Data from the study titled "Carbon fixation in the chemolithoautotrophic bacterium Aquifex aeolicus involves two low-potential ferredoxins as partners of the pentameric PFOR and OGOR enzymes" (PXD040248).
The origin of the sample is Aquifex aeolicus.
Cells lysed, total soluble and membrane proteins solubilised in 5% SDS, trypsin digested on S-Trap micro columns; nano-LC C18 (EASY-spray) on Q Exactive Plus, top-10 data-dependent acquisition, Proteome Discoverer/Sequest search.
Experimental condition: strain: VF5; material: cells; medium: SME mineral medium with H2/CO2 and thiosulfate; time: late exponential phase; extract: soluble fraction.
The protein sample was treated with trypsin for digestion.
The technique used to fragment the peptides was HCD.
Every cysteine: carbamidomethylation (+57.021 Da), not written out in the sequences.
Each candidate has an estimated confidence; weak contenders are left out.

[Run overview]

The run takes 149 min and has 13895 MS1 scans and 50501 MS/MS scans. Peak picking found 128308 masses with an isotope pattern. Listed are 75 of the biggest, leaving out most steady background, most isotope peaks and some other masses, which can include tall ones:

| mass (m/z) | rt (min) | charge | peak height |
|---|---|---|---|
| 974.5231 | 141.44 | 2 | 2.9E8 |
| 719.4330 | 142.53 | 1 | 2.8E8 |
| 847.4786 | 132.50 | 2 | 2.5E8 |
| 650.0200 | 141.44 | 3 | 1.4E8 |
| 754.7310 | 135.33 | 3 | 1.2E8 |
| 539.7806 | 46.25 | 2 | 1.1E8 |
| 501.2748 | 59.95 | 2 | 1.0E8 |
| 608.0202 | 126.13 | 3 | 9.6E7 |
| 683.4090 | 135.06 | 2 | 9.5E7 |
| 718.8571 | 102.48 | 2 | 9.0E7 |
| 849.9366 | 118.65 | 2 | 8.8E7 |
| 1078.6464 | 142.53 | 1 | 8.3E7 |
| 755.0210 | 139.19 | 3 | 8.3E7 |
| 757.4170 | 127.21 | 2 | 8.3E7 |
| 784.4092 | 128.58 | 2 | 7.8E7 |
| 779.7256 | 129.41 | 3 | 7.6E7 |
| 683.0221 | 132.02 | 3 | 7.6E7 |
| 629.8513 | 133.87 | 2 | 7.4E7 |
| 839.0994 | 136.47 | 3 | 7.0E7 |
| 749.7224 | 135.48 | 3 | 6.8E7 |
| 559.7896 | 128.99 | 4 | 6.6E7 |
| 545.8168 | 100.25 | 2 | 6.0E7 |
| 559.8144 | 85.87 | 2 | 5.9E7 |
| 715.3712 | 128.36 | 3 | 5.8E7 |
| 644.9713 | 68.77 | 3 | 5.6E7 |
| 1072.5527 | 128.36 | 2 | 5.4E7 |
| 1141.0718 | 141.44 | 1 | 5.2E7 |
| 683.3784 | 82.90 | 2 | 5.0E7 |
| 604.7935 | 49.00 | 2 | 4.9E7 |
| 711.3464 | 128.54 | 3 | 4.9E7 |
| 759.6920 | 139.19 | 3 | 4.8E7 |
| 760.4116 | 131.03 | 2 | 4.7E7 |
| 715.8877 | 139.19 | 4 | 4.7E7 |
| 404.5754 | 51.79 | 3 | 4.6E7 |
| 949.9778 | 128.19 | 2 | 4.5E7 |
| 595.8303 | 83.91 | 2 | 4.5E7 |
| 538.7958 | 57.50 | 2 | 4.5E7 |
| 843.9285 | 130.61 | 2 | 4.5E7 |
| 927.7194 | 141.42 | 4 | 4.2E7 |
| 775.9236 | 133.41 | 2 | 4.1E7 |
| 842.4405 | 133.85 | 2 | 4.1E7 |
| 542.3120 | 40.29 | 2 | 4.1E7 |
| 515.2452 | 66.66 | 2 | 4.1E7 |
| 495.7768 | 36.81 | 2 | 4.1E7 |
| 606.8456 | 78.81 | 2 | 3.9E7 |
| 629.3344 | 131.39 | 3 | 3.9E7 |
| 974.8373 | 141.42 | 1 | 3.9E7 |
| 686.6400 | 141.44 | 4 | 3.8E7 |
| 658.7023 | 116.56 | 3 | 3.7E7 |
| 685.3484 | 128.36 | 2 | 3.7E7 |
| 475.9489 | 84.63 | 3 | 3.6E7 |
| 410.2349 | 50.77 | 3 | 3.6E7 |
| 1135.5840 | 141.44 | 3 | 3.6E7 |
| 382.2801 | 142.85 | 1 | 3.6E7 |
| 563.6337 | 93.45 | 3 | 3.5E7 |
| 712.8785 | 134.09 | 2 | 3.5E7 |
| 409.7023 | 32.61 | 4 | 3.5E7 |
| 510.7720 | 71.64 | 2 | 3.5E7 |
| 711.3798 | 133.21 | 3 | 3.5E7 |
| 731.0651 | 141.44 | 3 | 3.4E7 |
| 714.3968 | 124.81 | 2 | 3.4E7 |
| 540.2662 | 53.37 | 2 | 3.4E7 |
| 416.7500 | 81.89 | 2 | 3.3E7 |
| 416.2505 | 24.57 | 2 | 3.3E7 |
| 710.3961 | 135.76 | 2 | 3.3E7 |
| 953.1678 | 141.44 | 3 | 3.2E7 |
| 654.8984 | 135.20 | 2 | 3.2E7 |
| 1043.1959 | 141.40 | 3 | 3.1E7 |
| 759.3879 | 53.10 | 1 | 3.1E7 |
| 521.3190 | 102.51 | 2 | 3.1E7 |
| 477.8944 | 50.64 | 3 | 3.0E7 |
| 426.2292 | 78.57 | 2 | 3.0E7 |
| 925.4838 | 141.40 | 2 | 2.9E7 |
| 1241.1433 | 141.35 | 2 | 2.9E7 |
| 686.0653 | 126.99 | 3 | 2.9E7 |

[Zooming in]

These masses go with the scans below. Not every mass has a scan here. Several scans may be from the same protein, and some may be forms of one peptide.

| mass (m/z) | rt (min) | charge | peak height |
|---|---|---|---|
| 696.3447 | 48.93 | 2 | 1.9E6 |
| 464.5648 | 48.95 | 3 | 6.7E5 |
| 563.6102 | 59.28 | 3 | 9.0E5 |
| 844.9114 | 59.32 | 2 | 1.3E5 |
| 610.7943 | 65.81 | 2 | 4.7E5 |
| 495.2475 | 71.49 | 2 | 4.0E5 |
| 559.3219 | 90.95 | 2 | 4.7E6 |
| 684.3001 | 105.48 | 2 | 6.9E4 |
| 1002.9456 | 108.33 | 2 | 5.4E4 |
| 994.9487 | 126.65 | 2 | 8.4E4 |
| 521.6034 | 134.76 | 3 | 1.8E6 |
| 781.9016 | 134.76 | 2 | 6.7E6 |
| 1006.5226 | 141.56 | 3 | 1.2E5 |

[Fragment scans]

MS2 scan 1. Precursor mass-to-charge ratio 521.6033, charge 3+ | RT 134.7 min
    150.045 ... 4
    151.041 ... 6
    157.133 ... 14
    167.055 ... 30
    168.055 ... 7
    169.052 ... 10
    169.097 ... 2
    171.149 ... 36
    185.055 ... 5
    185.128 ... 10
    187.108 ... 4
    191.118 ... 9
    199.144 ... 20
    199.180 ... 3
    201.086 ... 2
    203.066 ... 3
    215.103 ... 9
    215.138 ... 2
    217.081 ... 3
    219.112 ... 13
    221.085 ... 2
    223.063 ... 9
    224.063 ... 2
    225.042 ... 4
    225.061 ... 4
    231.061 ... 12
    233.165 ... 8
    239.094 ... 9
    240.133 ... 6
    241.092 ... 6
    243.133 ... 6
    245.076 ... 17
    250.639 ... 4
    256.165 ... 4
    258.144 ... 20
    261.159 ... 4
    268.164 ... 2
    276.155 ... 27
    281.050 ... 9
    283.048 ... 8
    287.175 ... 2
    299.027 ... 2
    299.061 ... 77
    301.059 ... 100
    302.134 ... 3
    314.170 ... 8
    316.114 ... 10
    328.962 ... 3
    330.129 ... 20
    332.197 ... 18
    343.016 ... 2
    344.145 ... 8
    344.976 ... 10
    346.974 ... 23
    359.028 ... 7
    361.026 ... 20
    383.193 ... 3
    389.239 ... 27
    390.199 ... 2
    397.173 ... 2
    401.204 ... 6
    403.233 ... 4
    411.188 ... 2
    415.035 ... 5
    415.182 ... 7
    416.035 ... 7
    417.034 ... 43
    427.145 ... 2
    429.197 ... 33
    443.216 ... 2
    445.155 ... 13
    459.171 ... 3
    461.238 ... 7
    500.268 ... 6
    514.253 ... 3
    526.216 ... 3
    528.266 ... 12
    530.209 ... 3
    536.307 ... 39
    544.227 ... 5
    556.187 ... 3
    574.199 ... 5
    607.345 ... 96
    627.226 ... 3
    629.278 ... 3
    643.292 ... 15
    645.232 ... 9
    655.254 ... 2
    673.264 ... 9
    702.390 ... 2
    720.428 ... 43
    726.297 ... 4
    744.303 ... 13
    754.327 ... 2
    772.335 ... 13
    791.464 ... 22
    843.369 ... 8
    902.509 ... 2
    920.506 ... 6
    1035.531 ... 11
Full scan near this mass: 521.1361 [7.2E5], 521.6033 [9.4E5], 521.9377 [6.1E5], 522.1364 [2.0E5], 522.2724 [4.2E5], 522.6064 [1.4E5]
Matched peaks:
171.149 → a2
199.144 → b2
256.165 → int AIA
258.144 → y2-H2O
276.155 → y2
314.170 → b3
316.114 → int DEA
330.129 → int VDD
332.197 → int IAF
344.145 → int VDE
389.239 → y3
390.199 → int FIE
401.204 → a4
403.233 → int AIAF
411.188 → b4-H2O
415.182 → int VDEA
429.197 → b4
445.155 → int DDVD
459.171 → int DVDE
461.238 → int AFIE
500.268 → a5
528.266 → b5
536.307 → y4
607.345 → y5
643.292 → b6
720.428 → y6
754.327 → b7-H2O
772.335 → b7
791.464 → y7
843.369 → b8
920.506 → y8
1035.531 → y9
Leading candidate: VVDDVDEAIAFIEK (confidence 0.99)

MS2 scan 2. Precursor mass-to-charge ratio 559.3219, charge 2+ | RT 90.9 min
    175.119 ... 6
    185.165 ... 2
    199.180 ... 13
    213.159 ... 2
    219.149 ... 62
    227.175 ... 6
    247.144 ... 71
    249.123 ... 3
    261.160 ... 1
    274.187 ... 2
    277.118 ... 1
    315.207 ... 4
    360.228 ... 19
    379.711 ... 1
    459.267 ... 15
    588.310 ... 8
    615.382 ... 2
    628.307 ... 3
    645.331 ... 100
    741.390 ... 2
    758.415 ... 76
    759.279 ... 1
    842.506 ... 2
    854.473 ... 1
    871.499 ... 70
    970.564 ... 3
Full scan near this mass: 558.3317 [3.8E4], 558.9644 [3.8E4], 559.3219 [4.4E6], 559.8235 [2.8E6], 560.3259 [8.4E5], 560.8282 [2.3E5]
Matched peaks:
175.119 → y1
185.165 → int VI-CO
199.180 → int IL-CO
213.159 → int VI
219.149 → a2
227.175 → int IL
247.144 → b2
274.187 → y2
360.228 → b3
379.711 → y7 2+
459.267 → y4
588.310 → y5
628.307 → y6-NH3
645.331 → y6
741.390 → y7-NH3
758.415 → y7
854.473 → y8-NH3
871.499 → y8
970.564 → y9
Leading candidate: FVILGEGQVR (confidence 0.99)

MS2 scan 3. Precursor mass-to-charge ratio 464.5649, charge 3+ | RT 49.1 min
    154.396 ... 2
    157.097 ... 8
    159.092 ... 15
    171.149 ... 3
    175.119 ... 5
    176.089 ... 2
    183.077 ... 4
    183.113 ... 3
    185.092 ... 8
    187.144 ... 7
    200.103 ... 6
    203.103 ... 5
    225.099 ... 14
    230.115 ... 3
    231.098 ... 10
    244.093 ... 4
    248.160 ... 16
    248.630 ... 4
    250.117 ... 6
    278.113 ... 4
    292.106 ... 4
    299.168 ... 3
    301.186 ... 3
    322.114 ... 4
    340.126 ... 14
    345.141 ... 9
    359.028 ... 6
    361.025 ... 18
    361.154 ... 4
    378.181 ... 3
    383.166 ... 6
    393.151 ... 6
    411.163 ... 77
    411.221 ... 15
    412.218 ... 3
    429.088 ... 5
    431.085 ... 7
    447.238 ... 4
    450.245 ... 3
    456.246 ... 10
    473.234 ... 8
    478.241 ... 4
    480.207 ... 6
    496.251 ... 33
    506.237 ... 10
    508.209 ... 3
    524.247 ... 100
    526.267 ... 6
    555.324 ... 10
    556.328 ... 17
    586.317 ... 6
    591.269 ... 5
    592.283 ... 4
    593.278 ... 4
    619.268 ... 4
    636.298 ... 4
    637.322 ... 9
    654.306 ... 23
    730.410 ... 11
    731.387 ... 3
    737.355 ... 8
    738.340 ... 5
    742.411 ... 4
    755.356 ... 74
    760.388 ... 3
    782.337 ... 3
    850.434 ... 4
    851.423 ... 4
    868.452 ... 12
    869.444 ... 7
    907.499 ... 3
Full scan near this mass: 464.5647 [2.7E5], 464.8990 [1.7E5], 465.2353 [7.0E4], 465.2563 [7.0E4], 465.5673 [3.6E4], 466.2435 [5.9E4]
Matched peaks:
203.103 → int TE-CO
225.099 → b2
231.098 → int TE
244.093 → int EN
248.160 → y2
250.117 → int NY-CO
278.113 → int NY
322.114 → b3-H2O
340.126 → b3
345.141 → int TEN
378.181 → y6 2+
383.166 → a4
393.151 → b4-H2O
411.163 → b4
411.221 → y3
496.251 → a5
506.237 → b5-H2O
524.247 → b5
636.298 → y5-H2O
637.322 → b6
654.306 → y5
737.355 → y6-H2O
738.340 → y6-NH3
755.356 → y6
850.434 → y7-H2O
851.423 → y7-NH3
868.452 → y7
Leading candidate: HSDAIITENYTK (confidence 0.99)

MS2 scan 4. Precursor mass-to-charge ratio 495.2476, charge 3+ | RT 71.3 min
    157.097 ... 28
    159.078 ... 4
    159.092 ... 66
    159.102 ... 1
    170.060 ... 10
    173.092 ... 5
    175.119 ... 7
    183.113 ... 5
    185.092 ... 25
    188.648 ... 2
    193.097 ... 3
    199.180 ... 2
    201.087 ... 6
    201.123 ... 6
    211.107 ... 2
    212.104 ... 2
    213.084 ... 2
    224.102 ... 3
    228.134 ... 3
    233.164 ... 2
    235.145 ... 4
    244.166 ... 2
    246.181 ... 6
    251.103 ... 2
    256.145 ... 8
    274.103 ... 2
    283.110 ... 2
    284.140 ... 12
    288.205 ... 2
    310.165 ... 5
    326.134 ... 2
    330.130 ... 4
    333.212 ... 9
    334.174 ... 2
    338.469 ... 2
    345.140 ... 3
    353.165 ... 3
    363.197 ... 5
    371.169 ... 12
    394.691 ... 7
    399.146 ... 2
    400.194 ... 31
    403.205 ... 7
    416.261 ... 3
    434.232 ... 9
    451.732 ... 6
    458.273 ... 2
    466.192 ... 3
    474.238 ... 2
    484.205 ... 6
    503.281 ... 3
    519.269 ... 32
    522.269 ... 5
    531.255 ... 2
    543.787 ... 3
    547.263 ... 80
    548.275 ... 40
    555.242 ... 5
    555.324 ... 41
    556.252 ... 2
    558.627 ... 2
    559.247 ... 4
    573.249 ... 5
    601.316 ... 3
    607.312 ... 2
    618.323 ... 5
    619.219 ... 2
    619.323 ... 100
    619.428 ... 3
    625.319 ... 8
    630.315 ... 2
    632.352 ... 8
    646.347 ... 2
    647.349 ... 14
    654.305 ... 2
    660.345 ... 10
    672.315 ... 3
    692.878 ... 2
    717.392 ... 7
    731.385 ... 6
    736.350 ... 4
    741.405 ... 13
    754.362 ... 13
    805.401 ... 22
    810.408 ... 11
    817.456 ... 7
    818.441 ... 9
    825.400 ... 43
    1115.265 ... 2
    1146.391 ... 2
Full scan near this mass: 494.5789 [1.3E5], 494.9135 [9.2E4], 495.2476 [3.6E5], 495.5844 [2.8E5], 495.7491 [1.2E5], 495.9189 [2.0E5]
Matched peaks:
175.119 → y1
201.123 → a2
211.107 → b2-H2O
326.134 → b3-H2O
363.197 → y3
434.232 → y4
484.205 → b5-H2O
531.255 → y5-NH3
548.275 → y5
555.242 → b6-H2O
573.249 → b6
630.315 → y6-NH3
647.349 → y6
654.305 → b7-H2O
672.315 → b7
810.408 → y7
Leading candidate: EVDSAAVYVNASTR via the M+2 peak (confidence 0.90)

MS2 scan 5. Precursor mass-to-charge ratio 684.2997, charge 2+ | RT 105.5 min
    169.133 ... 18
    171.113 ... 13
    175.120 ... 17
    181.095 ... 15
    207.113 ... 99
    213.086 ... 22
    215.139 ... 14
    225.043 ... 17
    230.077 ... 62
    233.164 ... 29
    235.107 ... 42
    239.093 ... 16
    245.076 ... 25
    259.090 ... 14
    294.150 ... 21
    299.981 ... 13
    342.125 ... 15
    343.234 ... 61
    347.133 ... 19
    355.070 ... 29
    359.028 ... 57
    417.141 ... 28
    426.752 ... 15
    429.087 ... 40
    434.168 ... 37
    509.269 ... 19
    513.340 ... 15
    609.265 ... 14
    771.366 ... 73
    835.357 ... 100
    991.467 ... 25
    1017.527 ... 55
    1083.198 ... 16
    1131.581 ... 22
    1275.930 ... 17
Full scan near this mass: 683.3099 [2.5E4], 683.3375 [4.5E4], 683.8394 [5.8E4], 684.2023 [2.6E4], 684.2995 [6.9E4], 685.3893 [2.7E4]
Matched peaks:
230.077 → b2
294.150 → y2
417.141 → b4-NH3
434.168 → b4
609.265 → y4
771.366 → y6-CH4SO
835.357 → y6
991.467 → y8
Leading candidate: DNFGVPEEWM[Oxidation]K (confidence 0.99)

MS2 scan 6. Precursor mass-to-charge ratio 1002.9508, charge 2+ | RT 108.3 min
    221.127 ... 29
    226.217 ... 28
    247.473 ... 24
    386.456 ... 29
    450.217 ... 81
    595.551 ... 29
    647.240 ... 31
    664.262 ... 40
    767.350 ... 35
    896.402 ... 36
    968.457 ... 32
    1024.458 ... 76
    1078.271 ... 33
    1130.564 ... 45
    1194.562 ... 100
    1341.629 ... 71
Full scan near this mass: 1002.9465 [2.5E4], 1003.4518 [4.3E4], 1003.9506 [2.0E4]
Matched peaks:
221.127 → a2
450.217 → y4
664.262 → b6
767.350 → y7
896.402 → y8
1024.458 → y10
1130.564 → y12-CH4SO
1194.562 → y12
1341.629 → y13
Leading candidate: FTDGNEFGLGAEM[Oxidation]GISTDK (confidence 0.90)

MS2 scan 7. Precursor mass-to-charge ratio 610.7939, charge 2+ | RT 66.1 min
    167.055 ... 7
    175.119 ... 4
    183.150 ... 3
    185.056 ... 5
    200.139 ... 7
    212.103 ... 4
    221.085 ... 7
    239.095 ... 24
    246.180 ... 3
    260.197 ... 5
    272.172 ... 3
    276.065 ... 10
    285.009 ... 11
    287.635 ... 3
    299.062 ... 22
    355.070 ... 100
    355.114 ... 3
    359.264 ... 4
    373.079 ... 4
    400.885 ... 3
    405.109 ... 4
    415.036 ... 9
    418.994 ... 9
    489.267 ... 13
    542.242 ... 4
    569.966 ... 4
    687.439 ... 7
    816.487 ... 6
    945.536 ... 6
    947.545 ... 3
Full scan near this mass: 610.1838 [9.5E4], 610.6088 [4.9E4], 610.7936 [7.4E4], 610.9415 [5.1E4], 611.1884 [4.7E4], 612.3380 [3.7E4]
Matched peaks:
260.197 → y2
276.065 → b2
359.264 → y3
405.109 → b3
687.439 → y6
816.487 → y7
945.536 → y8
Leading candidate: CDEESLQVIK (confidence 0.90)

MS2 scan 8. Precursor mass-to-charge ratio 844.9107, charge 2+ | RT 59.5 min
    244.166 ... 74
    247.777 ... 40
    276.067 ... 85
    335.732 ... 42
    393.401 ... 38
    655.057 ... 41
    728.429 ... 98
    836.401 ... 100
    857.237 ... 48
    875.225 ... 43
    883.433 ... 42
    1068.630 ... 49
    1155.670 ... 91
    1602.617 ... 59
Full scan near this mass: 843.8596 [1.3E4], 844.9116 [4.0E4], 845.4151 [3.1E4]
Compared with scan 7, this peptide measures about 468.23 Da heavier. The peaks in common include scan 7's b2. Shifted by that mass: that scan's y2 to 728.429 (y6 here), y6 to 1155.670 (y10 here).
Matched peaks:
244.166 → y2
276.067 → b2
728.429 → y6
836.401 → parent-NH3 2+
1068.630 → y9
1155.670 → y10
Leading candidate: CDEESLQVIKENPK (confidence 0.90)

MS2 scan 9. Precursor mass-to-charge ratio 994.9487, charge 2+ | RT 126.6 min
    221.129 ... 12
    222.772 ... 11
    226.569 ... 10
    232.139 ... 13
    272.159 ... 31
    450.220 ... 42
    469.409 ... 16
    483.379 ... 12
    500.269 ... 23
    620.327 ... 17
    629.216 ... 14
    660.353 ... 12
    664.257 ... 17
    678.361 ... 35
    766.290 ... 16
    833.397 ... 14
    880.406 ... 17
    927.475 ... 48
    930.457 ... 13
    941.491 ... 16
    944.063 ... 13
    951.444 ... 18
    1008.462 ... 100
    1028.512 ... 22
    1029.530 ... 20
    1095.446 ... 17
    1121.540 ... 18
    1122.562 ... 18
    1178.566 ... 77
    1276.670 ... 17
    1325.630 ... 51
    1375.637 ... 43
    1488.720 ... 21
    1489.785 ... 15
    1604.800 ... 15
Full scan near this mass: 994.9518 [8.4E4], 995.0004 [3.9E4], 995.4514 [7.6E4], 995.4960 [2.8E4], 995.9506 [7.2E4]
Against scan 6, the neutral mass is about 16.00 Da lighter. Recurring here: that scan's b6 and y4. Moved by the same mass: that scan's y8 to 880.406, y10 to 1008.462, y12 to 1178.566, y13 to 1325.630.
Matched peaks:
221.129 → a2
450.220 → y4
620.327 → y6
664.257 → b6
880.406 → y8
951.444 → y9
1008.462 → y10
1121.540 → y11
1178.566 → y12
1325.630 → y13
Leading candidate: FTDGNEFGLGAEMGISTDK (confidence 0.90)

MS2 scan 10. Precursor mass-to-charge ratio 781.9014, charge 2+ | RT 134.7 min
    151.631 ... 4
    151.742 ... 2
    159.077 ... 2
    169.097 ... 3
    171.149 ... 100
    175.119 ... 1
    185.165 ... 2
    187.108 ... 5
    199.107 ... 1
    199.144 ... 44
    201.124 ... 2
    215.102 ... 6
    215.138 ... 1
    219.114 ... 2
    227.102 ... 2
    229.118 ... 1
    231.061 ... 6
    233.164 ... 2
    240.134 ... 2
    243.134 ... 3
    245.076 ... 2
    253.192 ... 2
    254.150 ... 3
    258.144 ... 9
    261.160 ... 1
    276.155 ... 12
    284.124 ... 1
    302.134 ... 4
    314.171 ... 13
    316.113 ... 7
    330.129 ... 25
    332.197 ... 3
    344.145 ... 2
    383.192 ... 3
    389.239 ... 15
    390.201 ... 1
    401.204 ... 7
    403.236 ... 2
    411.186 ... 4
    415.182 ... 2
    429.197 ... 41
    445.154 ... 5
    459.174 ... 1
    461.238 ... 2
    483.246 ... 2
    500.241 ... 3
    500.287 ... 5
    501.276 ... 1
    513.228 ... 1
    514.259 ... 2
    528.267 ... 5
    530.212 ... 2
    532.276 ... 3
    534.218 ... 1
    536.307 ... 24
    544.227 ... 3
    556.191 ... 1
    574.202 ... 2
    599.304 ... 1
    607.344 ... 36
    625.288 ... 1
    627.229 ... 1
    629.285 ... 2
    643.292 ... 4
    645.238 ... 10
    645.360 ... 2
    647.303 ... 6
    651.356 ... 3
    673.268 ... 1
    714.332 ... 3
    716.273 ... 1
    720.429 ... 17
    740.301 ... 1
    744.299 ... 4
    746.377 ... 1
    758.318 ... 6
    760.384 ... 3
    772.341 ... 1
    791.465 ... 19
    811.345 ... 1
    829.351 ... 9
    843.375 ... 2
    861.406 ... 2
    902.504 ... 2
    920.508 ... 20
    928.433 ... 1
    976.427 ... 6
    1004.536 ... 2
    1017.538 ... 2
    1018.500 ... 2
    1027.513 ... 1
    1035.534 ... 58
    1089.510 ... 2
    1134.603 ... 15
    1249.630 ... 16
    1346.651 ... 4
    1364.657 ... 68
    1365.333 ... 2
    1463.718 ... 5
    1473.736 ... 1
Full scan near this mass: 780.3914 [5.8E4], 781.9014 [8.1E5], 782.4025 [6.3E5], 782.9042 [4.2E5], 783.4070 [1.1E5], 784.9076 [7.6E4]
Same neutral mass as scan 1, in a different charge state and at about the same time. The peaks in common include scan 1's y2, y3, y4, y5, y6, y7, y8 and y9.
Matched peaks:
171.149 → a2
187.108 → int VD-CO
199.144 → b2
215.102 → int VD
215.138 → int IE-CO
219.114 → int AF
231.061 → int DD
233.164 → int FI-CO
243.134 → int IE
245.076 → int DE
258.144 → y2-H2O
261.160 → int FI
276.155 → y2
314.171 → b3
316.113 → int DEA
330.129 → int VDD
332.197 → int IAF
344.145 → int VDE
389.239 → y3
390.201 → int FIE
401.204 → a4
403.236 → int AIAF
411.186 → b4-H2O
415.182 → int VDEA
429.197 → b4
445.154 → int DDVD
459.174 → int DVDE
461.238 → int AFIE
528.267 → b5
536.307 → y4
607.344 → y5
625.288 → b6-H2O
643.292 → b6
720.429 → y6
772.341 → b7
791.465 → y7
843.375 → b8
902.504 → y8-H2O
920.508 → y8
1018.500 → y9-NH3
1035.534 → y9
1134.603 → y10
1249.630 → y11
1346.651 → y12-H2O
1364.657 → y12
1463.718 → y13
Leading candidate: VVDDVDEAIAFIEK (confidence 0.99)

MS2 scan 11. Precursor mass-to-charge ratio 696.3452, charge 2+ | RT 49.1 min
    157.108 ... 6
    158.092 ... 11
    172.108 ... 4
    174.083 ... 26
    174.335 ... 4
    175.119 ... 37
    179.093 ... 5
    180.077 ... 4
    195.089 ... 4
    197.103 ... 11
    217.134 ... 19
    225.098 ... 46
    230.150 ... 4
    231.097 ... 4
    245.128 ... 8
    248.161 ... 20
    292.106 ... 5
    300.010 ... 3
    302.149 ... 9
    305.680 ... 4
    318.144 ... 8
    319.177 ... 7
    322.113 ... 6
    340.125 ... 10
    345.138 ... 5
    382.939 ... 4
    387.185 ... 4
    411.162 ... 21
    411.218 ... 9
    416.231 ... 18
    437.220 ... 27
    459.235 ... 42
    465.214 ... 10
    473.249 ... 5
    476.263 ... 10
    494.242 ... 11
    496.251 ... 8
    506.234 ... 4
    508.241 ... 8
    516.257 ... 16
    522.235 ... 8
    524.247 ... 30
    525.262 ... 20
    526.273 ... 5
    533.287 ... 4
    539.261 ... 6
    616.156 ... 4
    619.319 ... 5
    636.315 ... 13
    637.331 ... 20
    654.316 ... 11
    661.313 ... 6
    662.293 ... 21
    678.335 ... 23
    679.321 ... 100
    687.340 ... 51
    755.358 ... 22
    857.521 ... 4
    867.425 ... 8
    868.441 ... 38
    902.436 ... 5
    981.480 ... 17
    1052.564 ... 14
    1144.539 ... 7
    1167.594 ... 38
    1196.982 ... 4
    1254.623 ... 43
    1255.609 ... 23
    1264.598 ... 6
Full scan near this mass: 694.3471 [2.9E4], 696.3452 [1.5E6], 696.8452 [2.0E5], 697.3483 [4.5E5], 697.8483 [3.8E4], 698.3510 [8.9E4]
Same neutral mass as scan 3, at another charge and at about the same time. The peaks in common include scan 3's b3, b4, b5, b6, y2, y5, y6 and y7.
Matched peaks:
197.103 → a2
225.098 → b2
230.150 → y2-H2O
231.097 → int TE
248.161 → y2
322.113 → b3-H2O
340.125 → b3
387.185 → int SDAI
411.162 → b4
496.251 → a5
506.234 → b5-H2O
508.241 → y4-NH3
524.247 → b5
525.262 → y4
619.319 → b6-H2O
637.331 → b6
654.316 → y5
687.340 → parent-H2O 2+
755.358 → y6
867.425 → b8
868.441 → y7
1052.564 → y9
1167.594 → y10
1254.623 → y11
Leading candidate: HSDAIITENYTK (confidence 0.99)

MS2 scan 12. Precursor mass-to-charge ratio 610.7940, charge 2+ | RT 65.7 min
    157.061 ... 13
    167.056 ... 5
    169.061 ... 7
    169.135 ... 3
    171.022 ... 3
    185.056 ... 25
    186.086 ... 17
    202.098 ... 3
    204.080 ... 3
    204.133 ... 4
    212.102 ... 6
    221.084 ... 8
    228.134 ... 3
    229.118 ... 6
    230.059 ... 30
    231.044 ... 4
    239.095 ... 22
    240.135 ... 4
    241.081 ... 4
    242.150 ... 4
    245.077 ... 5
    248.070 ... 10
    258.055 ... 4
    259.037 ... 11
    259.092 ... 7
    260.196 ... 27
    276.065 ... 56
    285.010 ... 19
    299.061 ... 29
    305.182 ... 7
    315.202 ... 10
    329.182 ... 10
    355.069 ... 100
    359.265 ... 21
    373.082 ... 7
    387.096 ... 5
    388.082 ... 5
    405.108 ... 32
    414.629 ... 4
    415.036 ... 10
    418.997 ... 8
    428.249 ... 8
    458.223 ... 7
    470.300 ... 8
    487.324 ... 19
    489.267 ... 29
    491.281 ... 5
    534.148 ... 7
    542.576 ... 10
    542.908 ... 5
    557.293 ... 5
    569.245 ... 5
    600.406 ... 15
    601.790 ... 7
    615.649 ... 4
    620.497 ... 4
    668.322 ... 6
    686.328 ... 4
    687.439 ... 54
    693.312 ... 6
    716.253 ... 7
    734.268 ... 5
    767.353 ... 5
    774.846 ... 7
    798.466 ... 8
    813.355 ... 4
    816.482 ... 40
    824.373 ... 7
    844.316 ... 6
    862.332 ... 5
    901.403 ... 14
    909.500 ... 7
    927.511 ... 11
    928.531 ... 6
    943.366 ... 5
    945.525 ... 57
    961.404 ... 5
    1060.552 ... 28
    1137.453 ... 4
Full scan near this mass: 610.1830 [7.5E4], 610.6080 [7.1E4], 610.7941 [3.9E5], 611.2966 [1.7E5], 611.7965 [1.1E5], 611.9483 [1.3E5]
Same precursor as scan 7 and at about the same time. Shared peaks include that scan's b2, b3, y2, y3, y6, y7 and y8.
Matched peaks:
228.134 → int QV
241.081 → int EE-H2O
242.150 → int LQ
245.077 → int DE
248.070 → a2
258.055 → b2-H2O
259.092 → int EE
260.196 → y2
276.065 → b2
329.182 → int SLQ
359.265 → y3
387.096 → b3-H2O
405.108 → b3
428.249 → int SLQV
458.223 → int ESLQ
470.300 → y4-NH3
487.324 → y4
534.148 → b4
600.406 → y5
601.790 → parent-H2O 2+
687.439 → y6
716.253 → b6-H2O
734.268 → b6
798.466 → y7-H2O
816.482 → y7
844.316 → b7-H2O
862.332 → b7
927.511 → y8-H2O
945.525 → y8
1060.552 → y9
Leading candidate: CDEESLQVIK (confidence 0.99)

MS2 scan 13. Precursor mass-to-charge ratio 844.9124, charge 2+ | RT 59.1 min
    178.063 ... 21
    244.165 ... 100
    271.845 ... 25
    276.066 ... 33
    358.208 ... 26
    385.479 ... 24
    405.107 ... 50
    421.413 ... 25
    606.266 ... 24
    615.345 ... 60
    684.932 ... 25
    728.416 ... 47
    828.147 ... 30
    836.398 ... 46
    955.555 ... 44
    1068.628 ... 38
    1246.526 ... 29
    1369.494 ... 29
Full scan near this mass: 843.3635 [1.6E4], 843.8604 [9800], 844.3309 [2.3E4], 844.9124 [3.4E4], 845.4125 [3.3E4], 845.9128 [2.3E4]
Relative to scan 12, this peptide measures about 468.24 Da heavier. Recurring here: that scan's b2 and b3. Shifted by that mass: scan 12's y4 to 955.555 (y8 here).
Matched peaks:
244.165 → y2
276.066 → b2
358.208 → y3
405.107 → b3
615.345 → y5
836.398 → parent-NH3 2+
955.555 → y8
Leading candidate: CDEESLQVIKENPK (confidence 0.99)

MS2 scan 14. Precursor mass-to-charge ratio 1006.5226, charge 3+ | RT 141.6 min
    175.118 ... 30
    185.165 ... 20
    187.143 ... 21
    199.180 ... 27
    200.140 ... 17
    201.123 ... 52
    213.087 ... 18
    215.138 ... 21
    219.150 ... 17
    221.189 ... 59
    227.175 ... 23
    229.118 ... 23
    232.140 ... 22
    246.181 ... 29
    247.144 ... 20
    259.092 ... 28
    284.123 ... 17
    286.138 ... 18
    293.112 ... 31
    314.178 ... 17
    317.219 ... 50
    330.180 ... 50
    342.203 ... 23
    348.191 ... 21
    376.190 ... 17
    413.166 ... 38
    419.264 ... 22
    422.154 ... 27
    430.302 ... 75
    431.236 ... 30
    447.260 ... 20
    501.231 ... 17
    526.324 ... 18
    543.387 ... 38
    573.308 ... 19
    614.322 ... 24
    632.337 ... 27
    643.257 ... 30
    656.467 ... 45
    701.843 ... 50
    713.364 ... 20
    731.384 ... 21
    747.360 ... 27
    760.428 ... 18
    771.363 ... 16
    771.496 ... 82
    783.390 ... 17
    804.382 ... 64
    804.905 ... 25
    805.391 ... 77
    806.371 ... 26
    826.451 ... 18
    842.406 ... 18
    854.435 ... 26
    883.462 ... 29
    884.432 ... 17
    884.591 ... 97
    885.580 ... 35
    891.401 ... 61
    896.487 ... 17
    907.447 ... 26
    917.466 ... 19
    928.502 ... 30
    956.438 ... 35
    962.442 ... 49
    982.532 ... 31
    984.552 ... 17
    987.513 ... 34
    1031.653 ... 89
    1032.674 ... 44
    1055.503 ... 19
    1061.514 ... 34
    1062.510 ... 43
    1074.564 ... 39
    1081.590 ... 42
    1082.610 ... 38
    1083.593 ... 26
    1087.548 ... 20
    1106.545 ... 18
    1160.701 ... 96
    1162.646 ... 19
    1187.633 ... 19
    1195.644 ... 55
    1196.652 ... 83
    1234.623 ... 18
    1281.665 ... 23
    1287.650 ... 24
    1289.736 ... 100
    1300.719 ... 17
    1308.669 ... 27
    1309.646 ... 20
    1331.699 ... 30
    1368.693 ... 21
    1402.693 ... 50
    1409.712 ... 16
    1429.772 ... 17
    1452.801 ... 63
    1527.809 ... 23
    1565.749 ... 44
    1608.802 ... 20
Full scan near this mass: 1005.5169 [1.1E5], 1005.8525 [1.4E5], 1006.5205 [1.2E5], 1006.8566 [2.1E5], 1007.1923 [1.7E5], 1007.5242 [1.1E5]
Matched peaks:
201.123 → b2
246.181 → y2
317.219 → y3
330.180 → b3-H2O
342.203 → int LDL
348.191 → b3
376.190 → int FLD
419.264 → a4
422.154 → int YEE
430.302 → y4
447.260 → b4
543.387 → y5
614.322 → b6-H2O
632.337 → b6
643.257 → int PATEED
656.467 → y6
701.843 → b13 2+
760.428 → b7
771.496 → y7
783.390 → b14 2+
884.591 → y8
1031.653 → y9
1160.701 → y10
1287.650 → b12
1289.736 → y11
1402.693 → b13
1452.801 → y12
1565.749 → b14
Leading candidate: LSFVNAKPATEEDYYEEFLDLILAVK (confidence 0.99)

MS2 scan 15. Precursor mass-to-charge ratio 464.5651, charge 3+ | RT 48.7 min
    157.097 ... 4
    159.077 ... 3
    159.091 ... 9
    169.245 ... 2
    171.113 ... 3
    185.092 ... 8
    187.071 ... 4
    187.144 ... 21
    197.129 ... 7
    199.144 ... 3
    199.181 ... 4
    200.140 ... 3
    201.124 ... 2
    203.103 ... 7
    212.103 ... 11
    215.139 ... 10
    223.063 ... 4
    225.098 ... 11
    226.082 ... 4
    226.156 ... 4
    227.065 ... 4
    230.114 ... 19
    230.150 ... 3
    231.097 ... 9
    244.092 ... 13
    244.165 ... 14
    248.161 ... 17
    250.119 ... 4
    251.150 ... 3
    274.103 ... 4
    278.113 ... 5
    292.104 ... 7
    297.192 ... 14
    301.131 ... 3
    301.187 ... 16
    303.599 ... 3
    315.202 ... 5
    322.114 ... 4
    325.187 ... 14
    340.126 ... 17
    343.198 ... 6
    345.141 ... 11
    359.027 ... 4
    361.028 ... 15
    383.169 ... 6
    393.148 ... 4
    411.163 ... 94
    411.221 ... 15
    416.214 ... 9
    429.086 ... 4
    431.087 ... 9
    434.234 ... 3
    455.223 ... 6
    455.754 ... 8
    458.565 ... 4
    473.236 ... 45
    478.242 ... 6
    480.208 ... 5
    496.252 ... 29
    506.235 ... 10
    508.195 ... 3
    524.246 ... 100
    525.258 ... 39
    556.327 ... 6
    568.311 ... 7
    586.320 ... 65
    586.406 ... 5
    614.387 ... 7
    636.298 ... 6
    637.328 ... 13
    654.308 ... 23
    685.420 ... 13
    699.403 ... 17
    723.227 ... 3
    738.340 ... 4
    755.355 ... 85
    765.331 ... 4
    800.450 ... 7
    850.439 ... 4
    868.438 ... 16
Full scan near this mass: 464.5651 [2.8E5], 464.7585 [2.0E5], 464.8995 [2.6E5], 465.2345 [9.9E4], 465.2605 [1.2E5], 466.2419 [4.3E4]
The same precursor as scan 3 and at about the same time. The peaks in common include scan 3's b4, b5, b6, y2, y3, y5, y6 and y7.
Matched peaks:
159.077 → int DA-CO
187.071 → int DA
187.144 → int IT-CO
197.129 → int IT-H2O
203.103 → int TE-CO
215.139 → int IT
225.098 → b2
226.082 → int EN-H2O
230.150 → y2-H2O
231.097 → int TE
244.092 → int EN
248.161 → y2
250.119 → int NY-CO
274.103 → int SDA
278.113 → int NY
322.114 → b3-H2O
340.126 → b3
345.141 → int TEN
383.169 → a4
393.148 → b4-H2O
411.163 → b4
411.221 → y3
458.565 → parent-H2O 3+
496.252 → a5
506.235 → b5-H2O
524.246 → b5
525.258 → y4
636.298 → y5-H2O
637.328 → b6
654.308 → y5
755.355 → y6
850.439 → y7-H2O
868.438 → y7
Leading candidate: HSDAIITENYTK (confidence 0.99)

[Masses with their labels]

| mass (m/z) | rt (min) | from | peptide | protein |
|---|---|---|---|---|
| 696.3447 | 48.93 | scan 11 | HSDAIITENYTK | proA |
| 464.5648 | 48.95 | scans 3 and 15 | HSDAIITENYTK | proA |
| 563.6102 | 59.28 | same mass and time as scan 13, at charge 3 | CDEESLQVIKENPK | proA |
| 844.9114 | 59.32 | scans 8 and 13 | CDEESLQVIKENPK | proA |
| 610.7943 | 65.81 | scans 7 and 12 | CDEESLQVIK | proA |
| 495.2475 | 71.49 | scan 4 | EVDSAAVYVNASTR via the M+2 peak | proA |
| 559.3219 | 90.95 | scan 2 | FVILGEGQVR | proA |
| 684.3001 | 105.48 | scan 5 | DNFGVPEEWM[Oxidation]K | proA |
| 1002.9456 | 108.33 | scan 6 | FTDGNEFGLGAEM[Oxidation]GISTDK | proA |
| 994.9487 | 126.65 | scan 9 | FTDGNEFGLGAEMGISTDK | proA |
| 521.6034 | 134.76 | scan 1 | VVDDVDEAIAFIEK | proA |
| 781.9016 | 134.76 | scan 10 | VVDDVDEAIAFIEK | proA |
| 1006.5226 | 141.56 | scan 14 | LSFVNAKPATEEDYYEEFLDLILAVK | proA |

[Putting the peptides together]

- Scans 1, 2, 3, 4, 5, 6, 7, 8, 9, 10, 11, 12, 13, 14 and 15: 9 peptides of Gamma-glutamyl phosphate reductase (proA, O67166). These scans cover residues 288-341, 346-357, 364-396 and 413-433 of its 435 residues.